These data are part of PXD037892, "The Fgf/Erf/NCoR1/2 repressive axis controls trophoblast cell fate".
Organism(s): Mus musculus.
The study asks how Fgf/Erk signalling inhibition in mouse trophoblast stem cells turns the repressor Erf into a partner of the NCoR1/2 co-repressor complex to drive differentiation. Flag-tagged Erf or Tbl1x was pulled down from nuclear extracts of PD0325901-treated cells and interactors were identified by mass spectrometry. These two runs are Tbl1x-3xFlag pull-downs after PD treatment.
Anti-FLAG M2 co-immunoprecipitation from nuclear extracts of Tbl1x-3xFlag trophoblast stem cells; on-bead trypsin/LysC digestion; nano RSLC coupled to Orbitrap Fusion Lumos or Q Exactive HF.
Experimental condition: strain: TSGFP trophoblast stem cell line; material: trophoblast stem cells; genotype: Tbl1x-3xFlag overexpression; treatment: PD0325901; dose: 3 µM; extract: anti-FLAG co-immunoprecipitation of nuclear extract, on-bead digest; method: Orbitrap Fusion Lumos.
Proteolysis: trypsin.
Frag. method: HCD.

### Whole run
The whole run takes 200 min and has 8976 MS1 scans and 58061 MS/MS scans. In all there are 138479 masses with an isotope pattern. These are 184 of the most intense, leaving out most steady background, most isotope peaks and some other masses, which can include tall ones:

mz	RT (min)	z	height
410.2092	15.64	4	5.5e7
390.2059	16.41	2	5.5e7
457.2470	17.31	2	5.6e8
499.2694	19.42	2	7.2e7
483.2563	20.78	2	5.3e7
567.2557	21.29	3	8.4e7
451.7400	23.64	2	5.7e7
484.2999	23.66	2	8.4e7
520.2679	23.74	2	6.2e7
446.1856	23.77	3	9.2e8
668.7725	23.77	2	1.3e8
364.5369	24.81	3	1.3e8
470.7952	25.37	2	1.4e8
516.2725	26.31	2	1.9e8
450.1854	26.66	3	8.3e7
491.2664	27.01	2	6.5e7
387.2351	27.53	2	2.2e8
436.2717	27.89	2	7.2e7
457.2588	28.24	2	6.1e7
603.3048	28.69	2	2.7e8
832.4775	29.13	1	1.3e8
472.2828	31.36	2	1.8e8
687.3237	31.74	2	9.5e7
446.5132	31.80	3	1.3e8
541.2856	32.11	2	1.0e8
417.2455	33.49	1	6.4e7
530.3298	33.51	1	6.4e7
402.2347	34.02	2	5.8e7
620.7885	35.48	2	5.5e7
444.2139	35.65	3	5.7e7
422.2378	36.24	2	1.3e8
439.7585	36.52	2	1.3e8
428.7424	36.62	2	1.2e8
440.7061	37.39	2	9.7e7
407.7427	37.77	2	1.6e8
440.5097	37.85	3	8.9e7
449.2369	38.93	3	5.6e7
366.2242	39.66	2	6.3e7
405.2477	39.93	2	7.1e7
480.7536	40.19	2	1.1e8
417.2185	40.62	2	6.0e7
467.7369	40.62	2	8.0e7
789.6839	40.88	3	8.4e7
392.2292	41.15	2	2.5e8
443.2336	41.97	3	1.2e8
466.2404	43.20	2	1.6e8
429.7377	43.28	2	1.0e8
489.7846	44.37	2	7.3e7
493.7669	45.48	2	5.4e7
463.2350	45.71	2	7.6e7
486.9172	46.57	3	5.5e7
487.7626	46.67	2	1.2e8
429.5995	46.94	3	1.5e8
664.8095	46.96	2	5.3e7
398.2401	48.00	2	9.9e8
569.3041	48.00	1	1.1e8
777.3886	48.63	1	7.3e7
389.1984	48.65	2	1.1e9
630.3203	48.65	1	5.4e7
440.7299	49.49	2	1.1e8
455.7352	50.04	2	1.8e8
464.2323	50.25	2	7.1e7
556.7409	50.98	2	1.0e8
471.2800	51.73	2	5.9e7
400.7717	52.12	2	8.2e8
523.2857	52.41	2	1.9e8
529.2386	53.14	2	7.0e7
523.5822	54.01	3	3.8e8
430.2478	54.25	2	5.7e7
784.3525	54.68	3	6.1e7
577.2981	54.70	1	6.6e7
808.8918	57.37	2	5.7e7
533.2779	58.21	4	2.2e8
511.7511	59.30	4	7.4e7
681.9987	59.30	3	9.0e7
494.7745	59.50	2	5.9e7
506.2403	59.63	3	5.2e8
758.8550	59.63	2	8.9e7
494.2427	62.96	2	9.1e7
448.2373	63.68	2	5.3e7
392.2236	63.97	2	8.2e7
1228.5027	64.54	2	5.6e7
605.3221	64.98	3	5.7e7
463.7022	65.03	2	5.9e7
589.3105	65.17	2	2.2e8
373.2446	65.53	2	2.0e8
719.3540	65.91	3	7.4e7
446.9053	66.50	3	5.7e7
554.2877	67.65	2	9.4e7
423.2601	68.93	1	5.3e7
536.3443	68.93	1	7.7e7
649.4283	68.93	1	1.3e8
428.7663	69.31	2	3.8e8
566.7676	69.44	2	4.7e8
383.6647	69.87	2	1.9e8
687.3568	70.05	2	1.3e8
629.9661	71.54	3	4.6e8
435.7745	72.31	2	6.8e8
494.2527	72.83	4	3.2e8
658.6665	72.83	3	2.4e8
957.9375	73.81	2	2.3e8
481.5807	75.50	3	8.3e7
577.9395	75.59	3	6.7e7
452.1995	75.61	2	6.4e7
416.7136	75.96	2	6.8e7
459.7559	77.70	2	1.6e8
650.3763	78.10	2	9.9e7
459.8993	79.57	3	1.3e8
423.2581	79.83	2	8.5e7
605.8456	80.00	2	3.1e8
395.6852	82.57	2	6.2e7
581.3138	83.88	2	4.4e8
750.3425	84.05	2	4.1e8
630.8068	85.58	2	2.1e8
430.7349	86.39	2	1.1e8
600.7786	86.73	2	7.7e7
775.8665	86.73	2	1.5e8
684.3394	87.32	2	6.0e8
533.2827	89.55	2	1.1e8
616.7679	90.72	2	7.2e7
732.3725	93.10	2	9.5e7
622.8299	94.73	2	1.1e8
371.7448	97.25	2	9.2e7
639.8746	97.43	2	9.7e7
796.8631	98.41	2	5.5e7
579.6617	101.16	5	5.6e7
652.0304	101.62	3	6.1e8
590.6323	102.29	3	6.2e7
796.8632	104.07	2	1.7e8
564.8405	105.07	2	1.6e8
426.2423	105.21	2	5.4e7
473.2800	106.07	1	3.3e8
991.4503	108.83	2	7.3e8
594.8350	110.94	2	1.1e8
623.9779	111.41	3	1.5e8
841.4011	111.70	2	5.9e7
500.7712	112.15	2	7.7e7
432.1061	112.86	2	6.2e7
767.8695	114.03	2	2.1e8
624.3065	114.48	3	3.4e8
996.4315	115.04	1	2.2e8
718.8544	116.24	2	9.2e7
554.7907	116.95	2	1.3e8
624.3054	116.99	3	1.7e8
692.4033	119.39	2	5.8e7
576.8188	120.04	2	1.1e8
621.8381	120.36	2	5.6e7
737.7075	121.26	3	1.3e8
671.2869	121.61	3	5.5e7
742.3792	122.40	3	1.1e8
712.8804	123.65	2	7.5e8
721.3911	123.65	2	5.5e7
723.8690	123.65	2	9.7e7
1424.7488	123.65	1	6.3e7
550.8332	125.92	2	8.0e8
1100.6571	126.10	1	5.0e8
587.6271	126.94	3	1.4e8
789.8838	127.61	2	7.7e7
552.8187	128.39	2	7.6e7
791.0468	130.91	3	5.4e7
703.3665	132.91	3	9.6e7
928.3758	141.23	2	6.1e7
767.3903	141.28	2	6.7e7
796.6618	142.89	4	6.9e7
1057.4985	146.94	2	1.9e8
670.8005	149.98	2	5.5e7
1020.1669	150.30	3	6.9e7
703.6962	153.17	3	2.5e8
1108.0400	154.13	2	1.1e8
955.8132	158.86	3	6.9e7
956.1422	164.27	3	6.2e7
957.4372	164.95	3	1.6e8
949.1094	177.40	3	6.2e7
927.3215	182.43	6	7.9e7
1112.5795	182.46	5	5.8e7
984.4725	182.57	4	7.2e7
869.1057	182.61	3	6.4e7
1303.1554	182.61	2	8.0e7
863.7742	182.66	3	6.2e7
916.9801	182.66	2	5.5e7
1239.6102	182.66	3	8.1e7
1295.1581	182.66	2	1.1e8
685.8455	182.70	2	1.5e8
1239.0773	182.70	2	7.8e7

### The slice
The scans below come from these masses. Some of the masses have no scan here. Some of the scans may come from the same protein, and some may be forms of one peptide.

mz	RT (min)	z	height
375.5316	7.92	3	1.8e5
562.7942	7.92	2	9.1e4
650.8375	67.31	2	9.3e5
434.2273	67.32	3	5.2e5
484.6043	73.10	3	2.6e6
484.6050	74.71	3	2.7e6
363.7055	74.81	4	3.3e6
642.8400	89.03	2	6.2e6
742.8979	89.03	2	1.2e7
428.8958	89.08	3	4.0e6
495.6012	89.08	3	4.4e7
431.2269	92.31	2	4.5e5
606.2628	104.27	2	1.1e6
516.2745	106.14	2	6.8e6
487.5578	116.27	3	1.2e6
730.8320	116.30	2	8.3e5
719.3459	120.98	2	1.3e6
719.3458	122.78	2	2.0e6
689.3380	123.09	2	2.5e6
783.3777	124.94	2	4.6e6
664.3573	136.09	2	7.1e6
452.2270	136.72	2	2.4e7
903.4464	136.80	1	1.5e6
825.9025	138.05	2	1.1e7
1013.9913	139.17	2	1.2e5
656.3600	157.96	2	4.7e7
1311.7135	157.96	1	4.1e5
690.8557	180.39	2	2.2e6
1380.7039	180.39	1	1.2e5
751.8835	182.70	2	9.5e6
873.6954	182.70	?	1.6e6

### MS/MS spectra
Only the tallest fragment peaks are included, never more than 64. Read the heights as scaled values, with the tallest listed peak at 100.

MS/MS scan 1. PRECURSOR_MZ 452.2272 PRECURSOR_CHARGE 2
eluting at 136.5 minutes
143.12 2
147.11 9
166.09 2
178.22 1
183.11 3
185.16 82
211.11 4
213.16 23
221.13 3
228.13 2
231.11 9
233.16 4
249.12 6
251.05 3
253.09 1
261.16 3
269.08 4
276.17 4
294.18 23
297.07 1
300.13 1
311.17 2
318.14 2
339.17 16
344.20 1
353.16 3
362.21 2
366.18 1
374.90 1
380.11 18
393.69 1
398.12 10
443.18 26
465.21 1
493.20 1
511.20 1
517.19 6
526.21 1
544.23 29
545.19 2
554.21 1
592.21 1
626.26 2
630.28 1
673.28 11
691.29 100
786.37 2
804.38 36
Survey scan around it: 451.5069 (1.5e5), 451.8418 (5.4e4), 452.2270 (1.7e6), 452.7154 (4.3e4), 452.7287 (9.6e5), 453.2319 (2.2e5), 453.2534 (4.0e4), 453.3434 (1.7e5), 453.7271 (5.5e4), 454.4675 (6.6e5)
Peptide matches:
  VLFTC(+45.99)FK - 0.99
Protein: DNA topoisomerase 2-alpha (Top2a, Q01320) (or a close relative)
Peak assignments: 147.11 y1, 294.18 y2, 443.18 y3, 544.23 y4, 691.29 y5, 804.38 y6, 213.16 b2, 276.17 y2-H2O, 526.21 y4-H2O, 673.28 y5-H2O, 786.37 y6-H2O, 393.69 y6-H2O 2+, 185.16 a2, 221.13 int. FT-CO, 231.11 int. FT-H2O, 233.16 int. LF-CO, 249.12 int. FT, 251.05 int. TC(+45.99), 261.16 int. LF, 269.08 int. C(+45.99)F-CO, 297.07 int. C(+45.99)F, 344.20 int. LFT-H2O, 362.21 int. LFT, 380.11 int. FTC(+45.99)-H2O, 398.12 int. FTC(+45.99), 511.20 int. LFTC(+45.99), 545.19 int. FTC(+45.99)F

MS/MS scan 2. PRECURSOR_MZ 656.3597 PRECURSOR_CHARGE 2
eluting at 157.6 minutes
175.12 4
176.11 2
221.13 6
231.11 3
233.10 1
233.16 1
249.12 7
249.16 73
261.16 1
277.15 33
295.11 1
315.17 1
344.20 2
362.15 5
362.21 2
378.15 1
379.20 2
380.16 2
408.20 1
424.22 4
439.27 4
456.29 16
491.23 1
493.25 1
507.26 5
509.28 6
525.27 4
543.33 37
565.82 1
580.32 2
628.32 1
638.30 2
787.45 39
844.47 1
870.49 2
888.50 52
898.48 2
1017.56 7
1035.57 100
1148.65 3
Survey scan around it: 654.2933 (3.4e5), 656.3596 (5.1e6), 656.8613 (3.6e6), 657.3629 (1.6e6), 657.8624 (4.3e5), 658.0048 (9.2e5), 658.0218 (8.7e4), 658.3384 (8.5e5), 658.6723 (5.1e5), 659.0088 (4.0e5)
Peptide matches:
  YIFTMLSPLAR - 0.99
Protein: DNA topoisomerase 2-alpha (Top2a, Q01320)
Peak assignments: 175.12 y1, 456.29 y4, 543.33 y5, 787.45 y7, 888.50 y8, 1035.57 y9, 1148.65 y10, 277.15 b2, 424.22 b3, 525.27 b4, 439.27 y4-NH3, 870.49 y8-H2O, 1017.56 y9-H2O, 509.28 y9-H2O 2+, 565.82 y10-H2O 2+, 507.26 b4-H2O, 638.30 b5-H2O, 249.16 a2, 221.13 int. FT-CO, 231.11 int. FT-H2O, 233.10 int. TM, 233.16 int. IF-CO, 249.12 int. FT, 261.16 int. IF, 344.20 int. IFT-H2O, 362.15 int. FTM-H2O, 362.21 int. IFT, 380.16 int. FTM, 493.25 int. IFTM

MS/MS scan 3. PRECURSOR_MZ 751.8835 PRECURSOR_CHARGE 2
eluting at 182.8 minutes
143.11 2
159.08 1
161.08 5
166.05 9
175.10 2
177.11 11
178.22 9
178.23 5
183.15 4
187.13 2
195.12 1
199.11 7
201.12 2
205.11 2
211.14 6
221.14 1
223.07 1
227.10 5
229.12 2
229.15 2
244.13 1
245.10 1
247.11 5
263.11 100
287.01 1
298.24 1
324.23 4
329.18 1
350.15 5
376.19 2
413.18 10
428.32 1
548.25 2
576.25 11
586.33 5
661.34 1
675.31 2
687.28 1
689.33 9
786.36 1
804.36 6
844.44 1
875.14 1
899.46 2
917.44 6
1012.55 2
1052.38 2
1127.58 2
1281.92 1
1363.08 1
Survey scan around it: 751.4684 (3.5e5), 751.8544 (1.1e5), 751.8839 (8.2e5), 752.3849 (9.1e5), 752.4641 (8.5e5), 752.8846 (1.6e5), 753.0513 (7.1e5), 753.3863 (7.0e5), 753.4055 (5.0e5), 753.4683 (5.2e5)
Peptide matches:
  VEPEWYIPIIPM(+15.99) - 0.95
Protein: DNA topoisomerase 2-alpha (Top2a, Q01320) (or a close relative)
Peak assignments: 166.05 y1, 263.11 y2, 376.19 y3, 586.33 y5, 229.12 b2, 804.36 b6, 917.44 b7, 1127.58 b9, 199.11 y2-CH4SO, 245.10 y2-H2O, 201.12 a2, 183.15 int. IP-CO, 211.14 int. IP, 227.10 int. EP, 324.23 int. IPI, 350.15 int. WY, 413.18 int. PEW, 576.25 int. PEWY, 689.33 int. PEWYI

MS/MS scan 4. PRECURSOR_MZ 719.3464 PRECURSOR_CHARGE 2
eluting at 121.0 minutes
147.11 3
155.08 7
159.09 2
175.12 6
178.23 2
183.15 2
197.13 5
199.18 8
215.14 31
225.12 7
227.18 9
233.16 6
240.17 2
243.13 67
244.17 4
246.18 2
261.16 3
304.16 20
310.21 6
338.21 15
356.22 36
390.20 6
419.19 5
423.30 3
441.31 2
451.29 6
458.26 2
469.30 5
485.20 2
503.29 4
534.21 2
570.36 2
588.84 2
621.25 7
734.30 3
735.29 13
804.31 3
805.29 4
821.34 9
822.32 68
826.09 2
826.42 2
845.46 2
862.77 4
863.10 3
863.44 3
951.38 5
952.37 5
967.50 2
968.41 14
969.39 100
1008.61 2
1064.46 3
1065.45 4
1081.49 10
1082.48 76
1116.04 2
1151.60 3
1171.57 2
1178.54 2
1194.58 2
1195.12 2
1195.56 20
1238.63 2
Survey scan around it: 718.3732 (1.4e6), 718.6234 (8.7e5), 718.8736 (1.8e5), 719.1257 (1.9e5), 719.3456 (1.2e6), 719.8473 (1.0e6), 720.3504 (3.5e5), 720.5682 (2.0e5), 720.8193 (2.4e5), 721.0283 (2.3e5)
Peptide matches:
  ELILFSNSDN(+0.98)ER - 0.99
Protein: DNA topoisomerase 2-alpha (Top2a, Q01320) (or a close relative)
Peak assignments: 175.12 y1, 304.16 y2, 419.19 y3, 534.21 y4, 621.25 y5, 735.29 y6, 822.32 y7, 969.39 y8, 485.20 y8 2+, 1082.48 y9, 1195.56 y10, 243.13 b2, 356.22 b3, 469.30 b4, 804.31 y7-H2O, 805.29 y7-NH3, 951.38 y8-H2O, 952.37 y8-NH3, 1064.46 y9-H2O, 1065.45 y9-NH3, 1178.54 y10-NH3, 225.12 b2-H2O, 338.21 b3-H2O, 451.29 b4-H2O, 215.14 a2, 441.31 a4, 199.18 int. LI-CO, 227.18 int. LI, 233.16 int. LF-CO, 261.16 int. LF

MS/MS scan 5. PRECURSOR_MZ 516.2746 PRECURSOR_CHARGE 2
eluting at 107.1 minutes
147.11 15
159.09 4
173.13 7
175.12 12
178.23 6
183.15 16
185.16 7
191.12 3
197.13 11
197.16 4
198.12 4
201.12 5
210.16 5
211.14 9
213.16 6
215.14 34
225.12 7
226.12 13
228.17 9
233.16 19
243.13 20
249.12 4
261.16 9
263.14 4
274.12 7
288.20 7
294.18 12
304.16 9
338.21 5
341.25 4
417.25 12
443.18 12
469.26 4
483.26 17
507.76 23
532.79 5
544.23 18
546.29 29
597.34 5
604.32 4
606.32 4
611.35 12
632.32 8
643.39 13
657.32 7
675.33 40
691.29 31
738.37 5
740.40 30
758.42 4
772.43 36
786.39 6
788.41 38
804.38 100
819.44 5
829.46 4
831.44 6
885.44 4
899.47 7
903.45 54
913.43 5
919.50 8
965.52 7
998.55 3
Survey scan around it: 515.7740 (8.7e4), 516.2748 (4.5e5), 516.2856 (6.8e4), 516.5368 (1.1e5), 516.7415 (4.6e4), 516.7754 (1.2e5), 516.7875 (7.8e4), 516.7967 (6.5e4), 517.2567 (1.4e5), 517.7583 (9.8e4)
Compared with scan 1, the neutral mass is about 128.09 Da heavier. Shared peaks include scan 1's y1, y2, y3, y4, y5 and y6. Shifted by that mass: that scan's b2 to 341.25 (b3 here).
Peptide matches:
  KVLFTC(+45.99)FK - 0.99
Protein: DNA topoisomerase 2-alpha (Top2a, Q01320) (or a close relative)
Peak assignments: 147.11 y1, 294.18 y2, 443.18 y3, 544.23 y4, 691.29 y5, 804.38 y6, 903.45 y7, 228.17 b2, 341.25 b3, 738.37 b6, 885.44 b7, 210.16 b2-H2O, 211.14 b2-NH3, 507.76 parent-NH3 2+

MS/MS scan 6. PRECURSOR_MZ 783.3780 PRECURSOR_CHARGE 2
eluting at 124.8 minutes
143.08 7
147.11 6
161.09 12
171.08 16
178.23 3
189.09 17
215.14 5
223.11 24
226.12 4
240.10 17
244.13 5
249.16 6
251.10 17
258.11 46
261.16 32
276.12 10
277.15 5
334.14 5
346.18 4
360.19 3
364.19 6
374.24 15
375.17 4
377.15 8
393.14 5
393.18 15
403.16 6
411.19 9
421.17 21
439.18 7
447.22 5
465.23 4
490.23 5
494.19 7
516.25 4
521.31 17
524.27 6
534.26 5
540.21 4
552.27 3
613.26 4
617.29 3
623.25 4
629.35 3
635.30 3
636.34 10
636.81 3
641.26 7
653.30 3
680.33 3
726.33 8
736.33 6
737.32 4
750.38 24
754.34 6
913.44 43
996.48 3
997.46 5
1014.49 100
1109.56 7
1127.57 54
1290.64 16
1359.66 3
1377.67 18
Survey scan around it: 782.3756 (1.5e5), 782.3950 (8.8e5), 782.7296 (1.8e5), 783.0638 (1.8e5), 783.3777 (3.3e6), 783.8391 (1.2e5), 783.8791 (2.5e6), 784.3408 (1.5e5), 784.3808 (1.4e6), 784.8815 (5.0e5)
Peptide matches:
  STSYLTYNDFINK - 0.99
Protein: DNA topoisomerase 2-alpha (Top2a, Q01320)
Peak assignments: 147.11 y1, 261.16 y2, 374.24 y3, 521.31 y4, 636.34 y5, 750.38 y6, 913.44 y7, 1014.49 y8, 1127.57 y9, 1290.64 y10, 1377.67 y11, 189.09 b2, 276.12 b3, 439.18 b4, 552.27 b5, 244.13 y2-NH3, 996.48 y8-H2O, 997.46 y8-NH3, 1109.56 y9-H2O, 636.81 y10-H2O 2+, 1359.66 y11-H2O, 680.33 y11-H2O 2+, 171.08 b2-H2O, 258.11 b3-H2O, 421.17 b4-H2O, 534.26 b5-H2O, 635.30 b6-H2O, 161.09 a2, 411.19 a4, 524.27 a5, 215.14 int. LT, 223.11 int. SY-CO, 249.16 int. YL-CO, 251.10 int. SY, 277.15 int. YL, 346.18 int. SYL-H2O, 364.19 int. SYL, 377.15 int. NDF, 393.14 int. YND, 465.23 int. TSYL, 490.23 int. NDFI, 494.19 int. TYND, 540.21 int. YNDF

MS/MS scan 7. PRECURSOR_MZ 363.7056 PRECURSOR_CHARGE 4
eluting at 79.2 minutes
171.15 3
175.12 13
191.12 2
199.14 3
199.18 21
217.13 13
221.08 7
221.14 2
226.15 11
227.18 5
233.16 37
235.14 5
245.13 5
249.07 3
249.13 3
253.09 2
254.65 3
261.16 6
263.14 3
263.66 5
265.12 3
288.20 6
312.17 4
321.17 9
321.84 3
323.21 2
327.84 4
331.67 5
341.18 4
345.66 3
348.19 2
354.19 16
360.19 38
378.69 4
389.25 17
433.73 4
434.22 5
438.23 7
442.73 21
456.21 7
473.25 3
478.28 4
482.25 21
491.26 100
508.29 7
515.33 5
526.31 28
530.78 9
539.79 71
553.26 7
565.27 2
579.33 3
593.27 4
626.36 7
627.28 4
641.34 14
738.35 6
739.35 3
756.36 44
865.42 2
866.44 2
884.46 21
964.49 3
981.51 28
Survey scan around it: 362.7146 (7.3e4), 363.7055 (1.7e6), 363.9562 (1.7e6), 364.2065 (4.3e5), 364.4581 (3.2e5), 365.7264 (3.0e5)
Peptide matches:
  LLFPPKDDHTLR - 0.99
Protein: DNA topoisomerase 2-alpha (Top2a, Q01320)
Peak assignments: 175.12 y1, 288.20 y2, 389.25 y3, 526.31 y4, 263.66 y4 2+, 641.34 y5, 321.17 y5 2+, 756.36 y6, 378.69 y6 2+, 884.46 y7, 442.73 y7 2+, 981.51 y8, 491.26 y8 2+, 327.84 y8 3+, 539.79 y9 2+, 360.19 y9 3+, 227.18 b2, 508.29 y4-H2O, 254.65 y4-H2O 2+, 312.17 y5-H2O 2+, 738.35 y6-H2O, 866.44 y7-H2O, 433.73 y7-H2O 2+, 434.22 y7-NH3 2+, 964.49 y8-NH3, 482.25 y8-H2O 2+, 530.78 y9-H2O 2+, 199.18 a2, 217.13 int. FP-CO, 226.15 int. PK, 233.16 int. LF-CO, 245.13 int. FP, 253.09 int. DH, 261.16 int. LF, 323.21 int. PPK, 341.18 int. PKD, 438.23 int. PPKD, 456.21 int. PKDD, 553.26 int. PPKDD, 593.27 int. PKDDH

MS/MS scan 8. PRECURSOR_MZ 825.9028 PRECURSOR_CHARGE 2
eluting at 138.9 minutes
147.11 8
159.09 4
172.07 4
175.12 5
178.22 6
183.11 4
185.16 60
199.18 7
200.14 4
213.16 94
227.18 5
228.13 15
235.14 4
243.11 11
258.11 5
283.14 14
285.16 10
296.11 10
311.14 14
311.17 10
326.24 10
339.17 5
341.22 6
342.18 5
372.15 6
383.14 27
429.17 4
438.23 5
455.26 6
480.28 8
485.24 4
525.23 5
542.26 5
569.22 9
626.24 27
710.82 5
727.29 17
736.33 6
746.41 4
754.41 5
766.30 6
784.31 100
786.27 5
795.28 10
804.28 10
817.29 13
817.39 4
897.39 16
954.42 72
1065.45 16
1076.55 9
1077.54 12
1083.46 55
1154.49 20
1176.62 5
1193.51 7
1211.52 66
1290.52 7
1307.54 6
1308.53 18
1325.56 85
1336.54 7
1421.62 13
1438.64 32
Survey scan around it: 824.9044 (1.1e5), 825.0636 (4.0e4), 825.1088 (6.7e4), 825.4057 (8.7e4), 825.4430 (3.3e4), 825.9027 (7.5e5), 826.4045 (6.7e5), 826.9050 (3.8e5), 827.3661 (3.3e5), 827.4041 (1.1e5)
Peptide matches:
  VLINGAEGIGTGWSC(+45.99)K - 0.99
Protein: DNA topoisomerase 2-alpha (Top2a, Q01320)
Peak assignments: 147.11 y1, 296.11 y2, 383.14 y3, 569.22 y4, 626.24 y5, 727.29 y6, 784.31 y7, 897.39 y8, 954.42 y9, 1083.46 y10, 1154.49 y11, 1211.52 y12, 1325.56 y13, 1438.64 y14, 213.16 b2, 326.24 b3, 754.41 b8, 766.30 y7-H2O, 1065.45 y10-H2O, 1193.51 y12-H2O, 1307.54 y13-H2O, 1308.53 y13-NH3, 1421.62 y14-NH3, 710.82 y14-H2O 2+, 480.28 b5-NH3, 185.16 a2, 817.39 parent-NH3 2+, 172.07 int. NG, 199.18 int. LI-CO, 200.14 int. IN-CO, 227.18 int. LI, 228.13 int. IN, 243.11 int. NGA, 258.11 int. GAE, 285.16 int. ING, 341.22 int. LIN, 372.15 int. NGAE, 159.09 immonium W

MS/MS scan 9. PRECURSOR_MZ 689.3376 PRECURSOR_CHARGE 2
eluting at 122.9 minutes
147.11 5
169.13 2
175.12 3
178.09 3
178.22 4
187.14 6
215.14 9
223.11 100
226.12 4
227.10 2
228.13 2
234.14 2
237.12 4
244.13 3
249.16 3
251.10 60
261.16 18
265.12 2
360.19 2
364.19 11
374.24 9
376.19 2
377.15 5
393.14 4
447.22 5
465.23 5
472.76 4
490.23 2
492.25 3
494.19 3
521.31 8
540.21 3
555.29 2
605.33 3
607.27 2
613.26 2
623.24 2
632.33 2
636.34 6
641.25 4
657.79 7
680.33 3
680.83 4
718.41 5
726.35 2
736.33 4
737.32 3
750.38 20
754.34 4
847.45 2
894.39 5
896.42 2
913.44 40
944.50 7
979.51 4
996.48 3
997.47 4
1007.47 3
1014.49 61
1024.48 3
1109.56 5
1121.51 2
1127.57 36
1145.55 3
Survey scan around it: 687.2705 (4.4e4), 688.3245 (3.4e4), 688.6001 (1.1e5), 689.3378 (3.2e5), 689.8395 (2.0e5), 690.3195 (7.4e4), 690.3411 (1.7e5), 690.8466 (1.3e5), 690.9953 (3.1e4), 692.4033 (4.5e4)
Relative to scan 6, this peptide measures about 188.08 Da lighter. The peaks in common include that scan's y2, y3, y4, y5, y6, y7, y8 and y9. Moved by the same mass: that scan's b4 to 251.10 (b2 here), b5 to 364.19 (b3 here).
Peptide matches:
  SYLTYNDFINK - 0.99
Protein: DNA topoisomerase 2-alpha (Top2a, Q01320)
Peak assignments: 147.11 y1, 261.16 y2, 374.24 y3, 521.31 y4, 636.34 y5, 750.38 y6, 913.44 y7, 1014.49 y8, 1127.57 y9, 251.10 b2, 364.19 b3, 465.23 b4, 244.13 y2-NH3, 896.42 y7-NH3, 996.48 y8-H2O, 997.47 y8-NH3, 1109.56 y9-H2O, 555.29 y9-H2O 2+, 447.22 b4-H2O, 223.11 a2, 680.33 parent-H2O 2+, 680.83 parent-NH3 2+, 187.14 int. LT-CO, 215.14 int. LT, 228.13 int. IN, 237.12 int. TY-CO, 265.12 int. TY, 376.19 int. DFI, 377.15 int. NDF, 393.14 int. YND, 490.23 int. NDFI, 492.25 int. LTYN, 494.19 int. TYND, 540.21 int. YNDF

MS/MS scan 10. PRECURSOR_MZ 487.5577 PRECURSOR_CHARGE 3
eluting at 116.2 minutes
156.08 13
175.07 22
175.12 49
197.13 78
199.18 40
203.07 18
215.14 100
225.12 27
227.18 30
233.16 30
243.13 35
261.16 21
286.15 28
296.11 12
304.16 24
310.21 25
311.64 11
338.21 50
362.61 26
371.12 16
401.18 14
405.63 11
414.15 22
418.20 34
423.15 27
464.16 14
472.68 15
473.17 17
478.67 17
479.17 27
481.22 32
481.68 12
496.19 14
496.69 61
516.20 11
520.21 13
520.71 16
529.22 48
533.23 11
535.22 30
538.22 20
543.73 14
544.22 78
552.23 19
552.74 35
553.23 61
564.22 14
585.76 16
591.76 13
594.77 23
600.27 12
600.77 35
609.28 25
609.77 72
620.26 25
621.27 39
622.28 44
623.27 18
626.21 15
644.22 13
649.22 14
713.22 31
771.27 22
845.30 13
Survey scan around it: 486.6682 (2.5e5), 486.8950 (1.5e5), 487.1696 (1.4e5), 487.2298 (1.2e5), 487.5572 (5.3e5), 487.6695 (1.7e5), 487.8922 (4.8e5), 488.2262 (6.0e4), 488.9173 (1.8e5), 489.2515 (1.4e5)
Compared with scan 4, the neutral mass is about 22.97 Da heavier. Shared peaks include scan 4's b2, y1 and y2. Moved by the same mass, divided by the ion's charge: scan 4's y5 to 644.22, y7 to 845.30, y8 2+ to 496.69.
Peptide matches:
  ELILFSNSDNER with an aluminium ion in place of three protons (+23.958 Da) (unlocalised) - 0.90
Protein: DNA topoisomerase 2-alpha (Top2a, Q01320) (or a close relative)
Peak assignments: 175.12 y1, 304.16 y2, 418.20 y3, 644.22 y5, 845.30 y7, 423.15 y7 2+, 496.69 y8 2+, 553.23 y9 2+, 609.77 y10 2+, 243.13 b2, 286.15 y2-H2O, 401.18 y3-NH3, 626.21 y5-H2O, 371.12 y6-NH3 2+, 414.15 y7-H2O 2+, 544.22 y9-H2O 2+, 600.77 y10-H2O 2+, 225.12 b2-H2O, 338.21 b3-H2O, 215.14 a2, 199.18 int. LI-CO, 227.18 int. LI, 233.16 int. LF-CO, 261.16 int. LF

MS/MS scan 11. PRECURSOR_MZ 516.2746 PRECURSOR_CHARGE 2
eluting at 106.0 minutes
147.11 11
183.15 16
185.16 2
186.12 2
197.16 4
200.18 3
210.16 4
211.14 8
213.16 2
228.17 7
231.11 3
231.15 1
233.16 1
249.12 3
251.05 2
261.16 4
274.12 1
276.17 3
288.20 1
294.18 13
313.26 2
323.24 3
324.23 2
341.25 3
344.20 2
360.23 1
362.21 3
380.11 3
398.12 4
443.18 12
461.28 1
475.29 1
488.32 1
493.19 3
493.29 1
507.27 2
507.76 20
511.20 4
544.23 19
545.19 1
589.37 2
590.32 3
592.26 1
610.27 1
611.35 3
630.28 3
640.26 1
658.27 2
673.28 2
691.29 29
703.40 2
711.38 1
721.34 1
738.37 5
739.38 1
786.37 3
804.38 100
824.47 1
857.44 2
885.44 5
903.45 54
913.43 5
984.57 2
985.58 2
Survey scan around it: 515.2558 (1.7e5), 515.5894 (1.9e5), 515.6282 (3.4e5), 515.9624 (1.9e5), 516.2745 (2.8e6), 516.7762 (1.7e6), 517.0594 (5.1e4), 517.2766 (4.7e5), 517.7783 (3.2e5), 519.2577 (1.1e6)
The same precursor as scan 5. The peaks in common include scan 5's b7, y1, y2, y3, y4, y5, y6 and y7.
Peptide matches:
  KVLFTC(+45.99)FK - 0.99
Protein: DNA topoisomerase 2-alpha (Top2a, Q01320) (or a close relative)
Peak assignments: 147.11 y1, 294.18 y2, 443.18 y3, 544.23 y4, 691.29 y5, 804.38 y6, 903.45 y7, 228.17 b2, 341.25 b3, 488.32 b4, 589.37 b5, 738.37 b6, 885.44 b7, 276.17 y2-H2O, 673.28 y5-H2O, 786.37 y6-H2O, 210.16 b2-H2O, 211.14 b2-NH3, 323.24 b3-H2O, 324.23 b3-NH3, 721.34 b6-NH3, 200.18 a2, 313.26 a3, 857.44 a7, 507.27 parent-H2O 2+, 507.76 parent-NH3 2+, 185.16 int. VL-CO, 213.16 int. VL, 231.11 int. FT-H2O, 233.16 int. LF-CO, 249.12 int. FT, 251.05 int. TC(+45.99), 261.16 int. LF, 344.20 int. LFT-H2O, 360.23 int. VLF, 362.21 int. LFT, 380.11 int. FTC(+45.99)-H2O, 398.12 int. FTC(+45.99), 461.28 int. VLFT, 511.20 int. LFTC(+45.99), 545.19 int. FTC(+45.99)F

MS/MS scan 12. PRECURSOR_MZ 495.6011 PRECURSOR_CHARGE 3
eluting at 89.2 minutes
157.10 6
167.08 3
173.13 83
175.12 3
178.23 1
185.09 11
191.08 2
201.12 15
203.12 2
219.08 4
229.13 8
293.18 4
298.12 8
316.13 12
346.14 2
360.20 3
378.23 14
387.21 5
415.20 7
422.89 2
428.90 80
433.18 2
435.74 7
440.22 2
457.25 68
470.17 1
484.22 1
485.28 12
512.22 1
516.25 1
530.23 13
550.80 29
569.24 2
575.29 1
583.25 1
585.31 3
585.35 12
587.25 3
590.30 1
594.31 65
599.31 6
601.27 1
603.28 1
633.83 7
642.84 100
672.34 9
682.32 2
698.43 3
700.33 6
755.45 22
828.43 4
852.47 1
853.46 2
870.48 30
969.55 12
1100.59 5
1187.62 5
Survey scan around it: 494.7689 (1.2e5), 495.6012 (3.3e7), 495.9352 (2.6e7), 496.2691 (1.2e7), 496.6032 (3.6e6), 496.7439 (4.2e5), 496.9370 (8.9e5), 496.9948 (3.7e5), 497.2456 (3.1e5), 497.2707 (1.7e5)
Peptide matches:
  SIPSMVDGLKPGQR - 0.99
Protein: DNA topoisomerase 2-alpha (Top2a, Q01320)
Peak assignments: 175.12 y1, 360.20 y3, 457.25 y4, 229.13 y4 2+, 585.35 y5, 293.18 y5 2+, 698.43 y6, 755.45 y7, 378.23 y7 2+, 870.48 y8, 435.74 y8 2+, 969.55 y9, 485.28 y9 2+, 1100.59 y10, 550.80 y10 2+, 1187.62 y11, 594.31 y11 2+, 642.84 y12 2+, 428.90 y12 3+, 201.12 b2, 516.25 b5, 440.22 y4-NH3, 852.47 y8-H2O, 853.46 y8-NH3, 585.31 y11-H2O 2+, 633.83 y12-H2O 2+, 173.13 a2, 157.10 int. PS-CO, 167.08 int. PS-H2O, 185.09 int. PS, 191.08 int. SM-CO, 219.08 int. SM, 298.12 int. PSM-H2O, 316.13 int. PSM, 346.14 int. MVD, 415.20 int. PSMV, 433.18 int. SMVD, 530.23 int. PSMVD, 587.25 int. PSMVDG

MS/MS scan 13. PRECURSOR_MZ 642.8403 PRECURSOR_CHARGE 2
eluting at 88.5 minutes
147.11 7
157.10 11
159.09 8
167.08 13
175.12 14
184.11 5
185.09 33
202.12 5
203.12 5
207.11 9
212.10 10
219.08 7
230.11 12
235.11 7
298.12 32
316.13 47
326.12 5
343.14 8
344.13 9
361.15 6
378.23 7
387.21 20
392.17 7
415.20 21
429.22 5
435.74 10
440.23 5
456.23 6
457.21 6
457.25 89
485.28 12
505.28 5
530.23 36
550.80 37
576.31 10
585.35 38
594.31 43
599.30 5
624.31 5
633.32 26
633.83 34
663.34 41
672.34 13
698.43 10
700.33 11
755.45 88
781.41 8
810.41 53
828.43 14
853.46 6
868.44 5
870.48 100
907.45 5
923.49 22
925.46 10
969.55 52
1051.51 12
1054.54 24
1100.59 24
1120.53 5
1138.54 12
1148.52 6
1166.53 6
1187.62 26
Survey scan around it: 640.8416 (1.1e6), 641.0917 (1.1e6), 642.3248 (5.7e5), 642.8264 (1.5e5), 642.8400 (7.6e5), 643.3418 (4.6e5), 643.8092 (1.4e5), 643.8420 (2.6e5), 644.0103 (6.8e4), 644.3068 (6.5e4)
Compared with scan 12, this peptide measures about 200.12 Da lighter. Recurring here: that scan's y8, y8 2+, y9, y9 2+, y10, y10 2+, y11 and y11 2+. Moved by the same mass: scan 12's b5 to 316.13 (b3 here).
Peptide matches:
  PSMVDGLKPGQR - 0.99
Protein: DNA topoisomerase 2-alpha (Top2a, Q01320)
Peak assignments: 175.12 y1, 457.25 y4, 585.35 y5, 698.43 y6, 755.45 y7, 378.23 y7 2+, 870.48 y8, 435.74 y8 2+, 969.55 y9, 485.28 y9 2+, 1100.59 y10, 550.80 y10 2+, 1187.62 y11, 594.31 y11 2+, 185.09 b2, 316.13 b3, 415.20 b4, 530.23 b5, 700.33 b7, 828.43 b8, 440.23 y4-NH3, 853.46 y8-NH3, 167.08 b2-H2O, 298.12 b3-H2O, 810.41 b8-H2O, 157.10 a2, 387.21 a4, 672.34 a7, 219.08 int. SM

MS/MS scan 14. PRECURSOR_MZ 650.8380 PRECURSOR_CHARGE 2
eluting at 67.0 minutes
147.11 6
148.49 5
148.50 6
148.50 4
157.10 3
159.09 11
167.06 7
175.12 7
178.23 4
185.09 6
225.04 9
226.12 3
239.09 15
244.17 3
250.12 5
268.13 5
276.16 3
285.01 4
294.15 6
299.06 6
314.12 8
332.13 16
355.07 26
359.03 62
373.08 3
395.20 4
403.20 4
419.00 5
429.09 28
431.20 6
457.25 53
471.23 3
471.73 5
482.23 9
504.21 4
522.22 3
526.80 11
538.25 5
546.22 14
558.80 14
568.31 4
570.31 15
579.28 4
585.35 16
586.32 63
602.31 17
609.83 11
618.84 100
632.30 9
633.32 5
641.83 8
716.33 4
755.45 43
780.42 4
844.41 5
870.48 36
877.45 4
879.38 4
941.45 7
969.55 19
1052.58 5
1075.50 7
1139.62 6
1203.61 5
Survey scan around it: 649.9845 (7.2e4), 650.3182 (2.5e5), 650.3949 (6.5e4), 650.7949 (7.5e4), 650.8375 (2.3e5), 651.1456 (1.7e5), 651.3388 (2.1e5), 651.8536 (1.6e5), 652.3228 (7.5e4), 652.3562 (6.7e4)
Relative to scan 13, this peptide measures about 16.00 Da heavier. Shared peaks include scan 13's b2, y1, y4, y5, y7, y8 and y9. Shifted by that mass, divided by the ion's charge: that scan's b3 to 332.13, b4 to 431.20, b5 to 546.22, b7 to 716.33, y10 2+ to 558.80.
Peptide matches:
  PSM(+15.99)VDGLKPGQR - 0.99
Protein: DNA topoisomerase 2-alpha (Top2a, Q01320)
Peak assignments: 175.12 y1, 457.25 y4, 585.35 y5, 755.45 y7, 870.48 y8, 969.55 y9, 558.80 y10 2+, 1203.61 y11, 602.31 y11 2+, 185.09 b2, 332.13 b3, 431.20 b4, 546.22 b5, 716.33 b7, 1052.58 y10-CH4SO, 526.80 y10-CH4SO 2+, 1139.62 y11-CH4SO, 570.31 y11-CH4SO 2+, 268.13 b3-CH4SO, 314.12 b3-H2O, 482.23 b5-CH4SO, 780.42 b8-CH4SO, 157.10 a2, 403.20 a4, 618.84 parent-CH4SO 2+, 641.83 parent-H2O 2+

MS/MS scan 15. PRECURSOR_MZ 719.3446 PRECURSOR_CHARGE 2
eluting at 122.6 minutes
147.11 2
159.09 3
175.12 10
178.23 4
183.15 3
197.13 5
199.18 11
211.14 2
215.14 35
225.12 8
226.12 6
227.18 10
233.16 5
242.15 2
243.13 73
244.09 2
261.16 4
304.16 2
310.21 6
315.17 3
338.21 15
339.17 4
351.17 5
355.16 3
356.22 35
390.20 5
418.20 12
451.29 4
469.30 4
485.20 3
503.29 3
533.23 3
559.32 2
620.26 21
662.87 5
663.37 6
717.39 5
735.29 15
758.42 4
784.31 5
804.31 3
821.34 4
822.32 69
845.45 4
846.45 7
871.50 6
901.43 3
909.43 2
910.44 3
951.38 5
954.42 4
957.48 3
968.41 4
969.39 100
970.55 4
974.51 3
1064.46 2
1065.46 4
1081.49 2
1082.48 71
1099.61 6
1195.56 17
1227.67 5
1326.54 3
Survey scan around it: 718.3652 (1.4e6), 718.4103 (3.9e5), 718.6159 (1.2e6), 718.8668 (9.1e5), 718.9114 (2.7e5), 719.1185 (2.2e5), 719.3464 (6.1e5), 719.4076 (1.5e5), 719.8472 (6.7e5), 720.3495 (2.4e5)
The same precursor as scan 4, but 2 min later. A modification may sit on another residue here, which would move the fragments between the two sites. The peaks in common include scan 4's y1, y2, y6, y7, y8, y8 2+, y9 and y10.
Peptide matches:
  ELILFSN(+0.98)SDNER - 0.99
Protein: DNA topoisomerase 2-alpha (Top2a, Q01320) (or a close relative)
Peak assignments: 175.12 y1, 304.16 y2, 418.20 y3, 533.23 y4, 620.26 y5, 735.29 y6, 822.32 y7, 969.39 y8, 485.20 y8 2+, 1082.48 y9, 1195.56 y10, 243.13 b2, 356.22 b3, 469.30 b4, 804.31 y7-H2O, 951.38 y8-H2O, 1064.46 y9-H2O, 225.12 b2-H2O, 338.21 b3-H2O, 451.29 b4-H2O, 215.14 a2, 199.18 int. LI-CO, 227.18 int. LI, 233.16 int. LF-CO, 244.09 int. NE, 261.16 int. LF

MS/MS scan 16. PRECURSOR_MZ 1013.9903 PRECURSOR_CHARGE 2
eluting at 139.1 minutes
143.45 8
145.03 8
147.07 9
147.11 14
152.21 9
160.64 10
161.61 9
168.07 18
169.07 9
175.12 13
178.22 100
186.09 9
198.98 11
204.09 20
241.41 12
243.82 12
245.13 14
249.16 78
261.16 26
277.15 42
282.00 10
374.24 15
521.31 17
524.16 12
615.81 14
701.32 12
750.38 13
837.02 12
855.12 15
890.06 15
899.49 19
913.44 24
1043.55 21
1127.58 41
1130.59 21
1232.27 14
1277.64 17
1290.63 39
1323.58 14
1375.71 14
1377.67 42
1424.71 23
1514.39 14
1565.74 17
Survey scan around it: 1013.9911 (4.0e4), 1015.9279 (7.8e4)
Relative to scan 6, this peptide measures about 461.22 Da heavier. Shared peaks include scan 6's y2, y3, y4, y6, y7, y9, y10 and y11.
Peptide matches:
  LYGQSTSYLTYNDFINK - 0.99
Protein: DNA topoisomerase 2-alpha (Top2a, Q01320)
Peak assignments: 147.11 y1, 261.16 y2, 374.24 y3, 521.31 y4, 750.38 y6, 913.44 y7, 1127.58 y9, 1290.63 y10, 1377.67 y11, 1565.74 y13, 277.15 b2, 249.16 a2, 186.09 int. GQ

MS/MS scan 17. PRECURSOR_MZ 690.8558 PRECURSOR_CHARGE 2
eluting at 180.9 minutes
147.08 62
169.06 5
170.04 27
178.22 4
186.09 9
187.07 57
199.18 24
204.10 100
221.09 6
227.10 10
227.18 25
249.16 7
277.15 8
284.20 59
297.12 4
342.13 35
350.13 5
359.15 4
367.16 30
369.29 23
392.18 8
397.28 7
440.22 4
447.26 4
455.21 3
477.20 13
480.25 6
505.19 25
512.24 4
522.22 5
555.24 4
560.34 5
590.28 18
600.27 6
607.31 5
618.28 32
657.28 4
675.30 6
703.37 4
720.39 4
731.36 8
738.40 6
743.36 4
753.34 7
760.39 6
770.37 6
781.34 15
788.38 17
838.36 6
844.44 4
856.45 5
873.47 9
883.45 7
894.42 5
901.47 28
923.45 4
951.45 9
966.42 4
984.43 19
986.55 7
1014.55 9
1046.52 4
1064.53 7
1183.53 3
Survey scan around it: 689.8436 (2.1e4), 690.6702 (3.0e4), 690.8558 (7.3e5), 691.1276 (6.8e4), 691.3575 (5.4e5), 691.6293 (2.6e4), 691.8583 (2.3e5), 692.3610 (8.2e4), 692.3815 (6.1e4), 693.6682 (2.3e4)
Peptide matches:
  LLGLPEDYLYGQ - 0.99
Protein: DNA topoisomerase 2-alpha (Top2a, Q01320)
Peak assignments: 147.08 y1, 204.10 y2, 367.16 y3, 480.25 y4, 984.43 y8, 227.18 b2, 284.20 b3, 397.28 b4, 738.40 b7, 901.47 b8, 1014.55 b9, 186.09 y2-H2O, 187.07 y2-NH3, 350.13 y3-NH3, 966.42 y8-H2O, 720.39 b7-H2O, 883.45 b8-H2O, 199.18 a2, 369.29 a4, 873.47 a8, 986.55 a9, 221.09 int. YG, 227.10 int. PE, 249.16 int. YL-CO, 277.15 int. YL, 342.13 int. PED, 392.18 int. DYL, 440.22 int. YLY, 455.21 int. LPED, 505.19 int. PEDY, 555.24 int. DYLY, 618.28 int. PEDYL, 781.34 int. PEDYLY

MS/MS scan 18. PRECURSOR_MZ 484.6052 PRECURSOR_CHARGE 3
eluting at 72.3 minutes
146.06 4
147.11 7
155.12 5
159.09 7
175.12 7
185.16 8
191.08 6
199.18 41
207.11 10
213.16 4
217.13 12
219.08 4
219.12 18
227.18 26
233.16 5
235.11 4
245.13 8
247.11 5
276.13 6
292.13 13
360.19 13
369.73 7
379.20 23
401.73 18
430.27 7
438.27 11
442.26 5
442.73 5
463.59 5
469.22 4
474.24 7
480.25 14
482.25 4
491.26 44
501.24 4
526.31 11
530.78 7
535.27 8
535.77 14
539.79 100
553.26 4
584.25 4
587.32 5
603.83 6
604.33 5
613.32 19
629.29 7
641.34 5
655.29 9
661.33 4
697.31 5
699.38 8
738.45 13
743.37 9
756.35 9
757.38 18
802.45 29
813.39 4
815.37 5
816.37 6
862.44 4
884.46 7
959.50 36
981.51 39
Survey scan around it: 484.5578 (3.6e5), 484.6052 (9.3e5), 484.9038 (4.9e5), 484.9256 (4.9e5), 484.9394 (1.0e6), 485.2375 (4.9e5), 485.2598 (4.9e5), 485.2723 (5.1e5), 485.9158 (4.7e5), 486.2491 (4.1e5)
The same neutral mass as scan 7, at another charge, but 7 min earlier. Shared peaks include that scan's y4, y5, y7, y7 2+, y8, y8 2+, y9 2+ and y9 3+.
Peptide matches:
  LLFPPKDDHTLR - 0.99
Protein: DNA topoisomerase 2-alpha (Top2a, Q01320)
Peak assignments: 175.12 y1, 526.31 y4, 641.34 y5, 884.46 y7, 442.73 y7 2+, 981.51 y8, 491.26 y8 2+, 539.79 y9 2+, 360.19 y9 3+, 613.32 y10 2+, 227.18 b2, 482.25 y8-H2O 2+, 530.78 y9-H2O 2+, 199.18 a2, 217.13 int. FP-CO, 245.13 int. FP, 553.26 int. PPKDD

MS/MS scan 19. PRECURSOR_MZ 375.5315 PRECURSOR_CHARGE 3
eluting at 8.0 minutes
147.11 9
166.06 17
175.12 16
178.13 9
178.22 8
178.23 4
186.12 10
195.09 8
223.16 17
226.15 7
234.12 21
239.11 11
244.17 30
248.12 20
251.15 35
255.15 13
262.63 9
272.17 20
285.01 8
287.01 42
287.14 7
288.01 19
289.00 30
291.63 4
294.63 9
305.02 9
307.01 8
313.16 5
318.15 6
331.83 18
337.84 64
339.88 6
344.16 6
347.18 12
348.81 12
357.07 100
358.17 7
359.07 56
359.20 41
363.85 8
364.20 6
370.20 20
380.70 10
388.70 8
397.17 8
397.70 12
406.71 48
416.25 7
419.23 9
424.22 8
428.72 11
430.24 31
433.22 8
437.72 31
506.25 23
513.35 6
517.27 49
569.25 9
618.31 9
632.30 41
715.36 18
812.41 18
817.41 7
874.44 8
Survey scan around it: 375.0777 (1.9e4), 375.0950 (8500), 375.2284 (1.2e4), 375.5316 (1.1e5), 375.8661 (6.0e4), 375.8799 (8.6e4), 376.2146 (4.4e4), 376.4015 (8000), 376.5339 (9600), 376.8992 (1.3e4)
Peptide matches:
  LHGGKDSASPR - 0.99
Protein: DNA topoisomerase 2-alpha (Top2a, Q01320)
Peak assignments: 175.12 y1, 272.17 y2, 359.20 y3, 430.24 y4, 517.27 y5, 632.30 y6, 380.70 y7 2+, 817.41 y8, 874.44 y9, 437.72 y9 2+, 506.25 y10 2+, 337.84 y10 3+, 251.15 b2, 255.15 y2-NH3, 428.72 y9-H2O 2+, 347.18 b4-H2O, 223.16 a2, 358.17 int. GGKD
Probable second peptide in the scan: KGKPPSDTAPK [z=3] - 147.11 y1, 186.12 b2, 244.17 y2, 416.25 y4, 618.31 y6, 715.36 y7, 812.41 y8

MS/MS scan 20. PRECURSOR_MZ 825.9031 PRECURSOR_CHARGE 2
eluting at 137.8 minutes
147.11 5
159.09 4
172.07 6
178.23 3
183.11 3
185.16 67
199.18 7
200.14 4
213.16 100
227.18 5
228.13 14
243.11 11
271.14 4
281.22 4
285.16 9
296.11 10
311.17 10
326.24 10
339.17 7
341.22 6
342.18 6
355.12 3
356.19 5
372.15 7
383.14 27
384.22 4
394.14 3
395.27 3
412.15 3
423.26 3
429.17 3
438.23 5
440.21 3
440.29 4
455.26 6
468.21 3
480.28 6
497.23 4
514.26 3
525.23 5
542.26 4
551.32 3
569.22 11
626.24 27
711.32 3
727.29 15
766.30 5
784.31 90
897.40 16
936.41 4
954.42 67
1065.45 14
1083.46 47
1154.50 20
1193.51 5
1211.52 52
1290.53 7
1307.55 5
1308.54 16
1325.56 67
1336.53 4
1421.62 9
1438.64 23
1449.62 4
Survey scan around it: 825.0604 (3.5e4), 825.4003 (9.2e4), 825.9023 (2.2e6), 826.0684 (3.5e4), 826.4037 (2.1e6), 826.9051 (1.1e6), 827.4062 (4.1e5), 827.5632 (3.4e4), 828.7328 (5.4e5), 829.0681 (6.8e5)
Same precursor as scan 8. The peaks in common include scan 8's y7, y8, y9, y10, y11, y12, y13 and y14.
Peptide matches:
  VLINGAEGIGTGWSC(+45.99)K - 0.99
Protein: DNA topoisomerase 2-alpha (Top2a, Q01320)
Peak assignments: 147.11 y1, 296.11 y2, 383.14 y3, 569.22 y4, 626.24 y5, 727.29 y6, 784.31 y7, 897.40 y8, 954.42 y9, 1083.46 y10, 1154.50 y11, 1211.52 y12, 1325.56 y13, 1438.64 y14, 213.16 b2, 326.24 b3, 440.29 b4, 766.30 y7-H2O, 936.41 y9-H2O, 1065.45 y10-H2O, 1193.51 y12-H2O, 1307.55 y13-H2O, 1308.54 y13-NH3, 1421.62 y14-NH3, 423.26 b4-NH3, 480.28 b5-NH3, 551.32 b6-NH3, 185.16 a2, 172.07 int. NG, 199.18 int. LI-CO, 200.14 int. IN-CO, 227.18 int. LI, 228.13 int. IN, 243.11 int. NGA, 285.16 int. ING, 341.22 int. LIN, 356.19 int. INGA, 372.15 int. NGAE, 159.09 immonium W

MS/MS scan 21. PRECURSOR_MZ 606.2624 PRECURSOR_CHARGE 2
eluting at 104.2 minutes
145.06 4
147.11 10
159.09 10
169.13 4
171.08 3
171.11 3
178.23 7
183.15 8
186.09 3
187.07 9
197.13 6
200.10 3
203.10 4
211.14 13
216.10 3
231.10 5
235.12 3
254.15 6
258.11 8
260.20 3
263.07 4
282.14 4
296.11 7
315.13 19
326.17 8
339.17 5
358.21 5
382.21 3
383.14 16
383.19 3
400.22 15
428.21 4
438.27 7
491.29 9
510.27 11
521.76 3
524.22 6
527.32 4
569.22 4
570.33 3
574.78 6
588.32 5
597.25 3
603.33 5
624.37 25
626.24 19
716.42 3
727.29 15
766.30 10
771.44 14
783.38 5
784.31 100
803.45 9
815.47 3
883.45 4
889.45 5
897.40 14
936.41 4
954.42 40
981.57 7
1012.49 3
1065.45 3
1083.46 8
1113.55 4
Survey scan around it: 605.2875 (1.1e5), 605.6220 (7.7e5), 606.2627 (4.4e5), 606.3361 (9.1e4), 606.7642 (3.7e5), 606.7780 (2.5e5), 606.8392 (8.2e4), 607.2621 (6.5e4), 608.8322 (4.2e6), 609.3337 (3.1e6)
Compared with scan 8, this peptide measures about 439.28 Da lighter. The peaks in common include scan 8's y3, y4, y5, y6, y7, y8, y9 and y10. Moved by the same mass: scan 8's b8 to 315.13 (b4 here).
Peptide matches:
  GAEGIGTGWSC(+45.99)K - 0.99
Protein: DNA topoisomerase 2-alpha (Top2a, Q01320)
Peak assignments: 147.11 y1, 296.11 y2, 383.14 y3, 569.22 y4, 626.24 y5, 727.29 y6, 784.31 y7, 897.40 y8, 954.42 y9, 1083.46 y10, 258.11 b3, 315.13 b4, 428.21 b5, 766.30 y7-H2O, 936.41 y9-H2O, 1065.45 y10-H2O, 400.22 a5, 171.11 int. GI, 187.07 int. EG, 216.10 int. GTG, 159.09 immonium W

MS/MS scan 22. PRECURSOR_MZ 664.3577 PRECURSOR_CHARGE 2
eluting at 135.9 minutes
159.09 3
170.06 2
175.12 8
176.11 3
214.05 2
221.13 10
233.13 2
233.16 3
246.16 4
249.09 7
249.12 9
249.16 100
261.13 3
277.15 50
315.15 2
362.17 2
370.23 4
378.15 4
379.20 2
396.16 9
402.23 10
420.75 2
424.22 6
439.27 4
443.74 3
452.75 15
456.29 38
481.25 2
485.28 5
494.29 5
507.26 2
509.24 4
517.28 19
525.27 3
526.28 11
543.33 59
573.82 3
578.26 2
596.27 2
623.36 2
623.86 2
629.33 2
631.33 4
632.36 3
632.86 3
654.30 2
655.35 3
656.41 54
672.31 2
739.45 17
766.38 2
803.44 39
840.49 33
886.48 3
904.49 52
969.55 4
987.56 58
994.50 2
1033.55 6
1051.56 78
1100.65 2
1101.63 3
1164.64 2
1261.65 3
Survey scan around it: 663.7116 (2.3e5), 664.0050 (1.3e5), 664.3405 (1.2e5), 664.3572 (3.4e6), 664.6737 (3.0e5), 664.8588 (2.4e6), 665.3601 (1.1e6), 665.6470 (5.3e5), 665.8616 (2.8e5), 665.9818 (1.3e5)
Relative to scan 2, the neutral mass is about 16.00 Da heavier. Shared peaks include scan 2's b2, b3, b4, y1, y4 and y5. Shifted by that mass: scan 2's y7 to 803.44, y8 to 904.49, y9 to 1051.56, y10 to 1164.64.
Peptide matches:
  YIFTM(+15.99)LSPLAR - 0.99
Protein: DNA topoisomerase 2-alpha (Top2a, Q01320)
Peak assignments: 175.12 y1, 246.16 y2, 456.29 y4, 543.33 y5, 656.41 y6, 803.44 y7, 402.23 y7 2+, 904.49 y8, 452.75 y8 2+, 1051.56 y9, 526.28 y9 2+, 1164.64 y10, 277.15 b2, 424.22 b3, 525.27 b4, 672.31 b5, 439.27 y4-NH3, 739.45 y7-CH4SO, 370.23 y7-CH4SO 2+, 840.49 y8-CH4SO, 886.48 y8-H2O, 420.75 y8-CH4SO 2+, 443.74 y8-H2O 2+, 987.56 y9-CH4SO, 1033.55 y9-H2O, 494.29 y9-CH4SO 2+, 517.28 y9-H2O 2+, 1100.65 y10-CH4SO, 573.82 y10-H2O 2+, 507.26 b4-H2O, 654.30 b5-H2O, 249.16 a2, 632.36 parent-CH4SO 2+, 655.35 parent-H2O 2+, 221.13 int. FT-CO, 233.13 int. M(+15.99)L-CO, 249.09 int. TM(+15.99), 249.12 int. FT, 261.13 int. M(+15.99)L, 362.17 int. TM(+15.99)L, 378.15 int. FTM(+15.99)-H2O, 396.16 int. FTM(+15.99), 509.24 int. IFTM(+15.99), 632.86 parent-CH4SO 2+ 13C
Probable second peptide in the scan: WQVVDTPGILDHPLEDR [z=3] - 315.15 b2, 629.33 y5, 766.38 y6, 994.50 y8, 1261.65 y11

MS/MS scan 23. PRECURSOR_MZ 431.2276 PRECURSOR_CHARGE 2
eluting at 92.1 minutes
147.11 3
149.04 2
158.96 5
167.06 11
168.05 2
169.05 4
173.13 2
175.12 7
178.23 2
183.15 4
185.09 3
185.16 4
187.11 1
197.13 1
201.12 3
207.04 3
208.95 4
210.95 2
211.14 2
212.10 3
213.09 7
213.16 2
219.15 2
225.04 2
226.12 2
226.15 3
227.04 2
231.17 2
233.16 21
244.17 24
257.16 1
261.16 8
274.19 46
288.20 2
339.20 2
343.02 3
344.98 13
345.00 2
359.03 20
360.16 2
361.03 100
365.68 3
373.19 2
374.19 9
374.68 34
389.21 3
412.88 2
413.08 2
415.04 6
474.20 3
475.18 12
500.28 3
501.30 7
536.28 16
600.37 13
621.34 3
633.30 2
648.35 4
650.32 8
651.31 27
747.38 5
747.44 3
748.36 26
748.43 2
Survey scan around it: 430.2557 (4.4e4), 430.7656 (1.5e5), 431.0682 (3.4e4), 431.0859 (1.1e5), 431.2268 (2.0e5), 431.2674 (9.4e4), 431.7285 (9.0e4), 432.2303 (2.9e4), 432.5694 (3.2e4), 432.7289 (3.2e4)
Peptide matches:
  IPN(+0.98)FDVR - 0.99
Protein: DNA topoisomerase 2-alpha (Top2a, Q01320)
Peak assignments: 175.12 y1, 274.19 y2, 389.21 y3, 536.28 y4, 651.31 y5, 748.36 y6, 374.68 y6 2+, 211.14 b2, 257.16 y2-NH3, 633.30 y5-H2O, 365.68 y6-H2O 2+, 183.15 a2, 360.16 int. PN(+0.98)F, 475.18 int. PN(+0.98)FD

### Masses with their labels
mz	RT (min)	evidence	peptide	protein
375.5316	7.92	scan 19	LHGGKDSASPR	Top2a
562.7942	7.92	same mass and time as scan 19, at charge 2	LHGGKDSASPR	Top2a
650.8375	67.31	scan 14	PSM(+15.99)VDGLKPGQR	Top2a
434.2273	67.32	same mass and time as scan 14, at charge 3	PSM(+15.99)VDGLKPGQR	Top2a
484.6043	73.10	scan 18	LLFPPKDDHTLR	Top2a
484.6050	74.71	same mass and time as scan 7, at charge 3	LLFPPKDDHTLR	Top2a
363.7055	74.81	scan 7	LLFPPKDDHTLR	Top2a
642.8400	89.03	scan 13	PSMVDGLKPGQR	Top2a
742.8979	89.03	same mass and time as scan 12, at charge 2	SIPSMVDGLKPGQR	Top2a
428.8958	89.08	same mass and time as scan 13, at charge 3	PSMVDGLKPGQR	Top2a
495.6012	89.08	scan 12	SIPSMVDGLKPGQR	Top2a
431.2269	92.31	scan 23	IPN(+0.98)FDVR	Top2a
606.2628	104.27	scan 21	GAEGIGTGWSC(+45.99)K	Top2a
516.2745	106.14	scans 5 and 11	KVLFTC(+45.99)FK	Top2a (or a close relative)
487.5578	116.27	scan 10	ELILFSNSDNER and an aluminium ion in place of three protons (+23.958 Da), position not fixed by the fragments	Top2a (or a close relative)
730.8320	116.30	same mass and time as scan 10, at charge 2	ELILFSNSDNER and an aluminium ion in place of three protons (+23.958 Da), position not fixed by the fragments	Top2a (or a close relative)
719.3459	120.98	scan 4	ELILFSNSDN(+0.98)ER	Top2a (or a close relative)
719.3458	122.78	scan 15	ELILFSN(+0.98)SDNER	Top2a (or a close relative)
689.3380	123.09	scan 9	SYLTYNDFINK	Top2a
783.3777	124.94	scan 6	STSYLTYNDFINK	Top2a
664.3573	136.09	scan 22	YIFTM(+15.99)LSPLAR	Top2a
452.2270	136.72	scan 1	VLFTC(+45.99)FK	Top2a (or a close relative)
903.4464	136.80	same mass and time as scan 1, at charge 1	VLFTC(+45.99)FK	Top2a (or a close relative)
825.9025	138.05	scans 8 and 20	VLINGAEGIGTGWSC(+45.99)K	Top2a
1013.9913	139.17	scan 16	LYGQSTSYLTYNDFINK	Top2a
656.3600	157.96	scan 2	YIFTMLSPLAR	Top2a
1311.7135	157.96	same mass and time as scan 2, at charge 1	YIFTMLSPLAR	Top2a
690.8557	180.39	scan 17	LLGLPEDYLYGQ	Top2a
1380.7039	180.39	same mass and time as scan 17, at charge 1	LLGLPEDYLYGQ	Top2a
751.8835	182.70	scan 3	VEPEWYIPIIPM(+15.99)	Top2a (or a close relative)
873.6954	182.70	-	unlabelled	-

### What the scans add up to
- Scans 1, 2, 3, 4, 5, 6, 7, 8, 9, 10, 11, 12, 13, 14, 15, 16, 17, 18, 19, 20, 21, 22 and 23: 16 peptides of DNA topoisomerase 2-alpha (Top2a, Q01320). These scans cover residues 676-734, 793-826 and 835-869 of its 1528 residues. 4 of the peptides could also come from a close relative.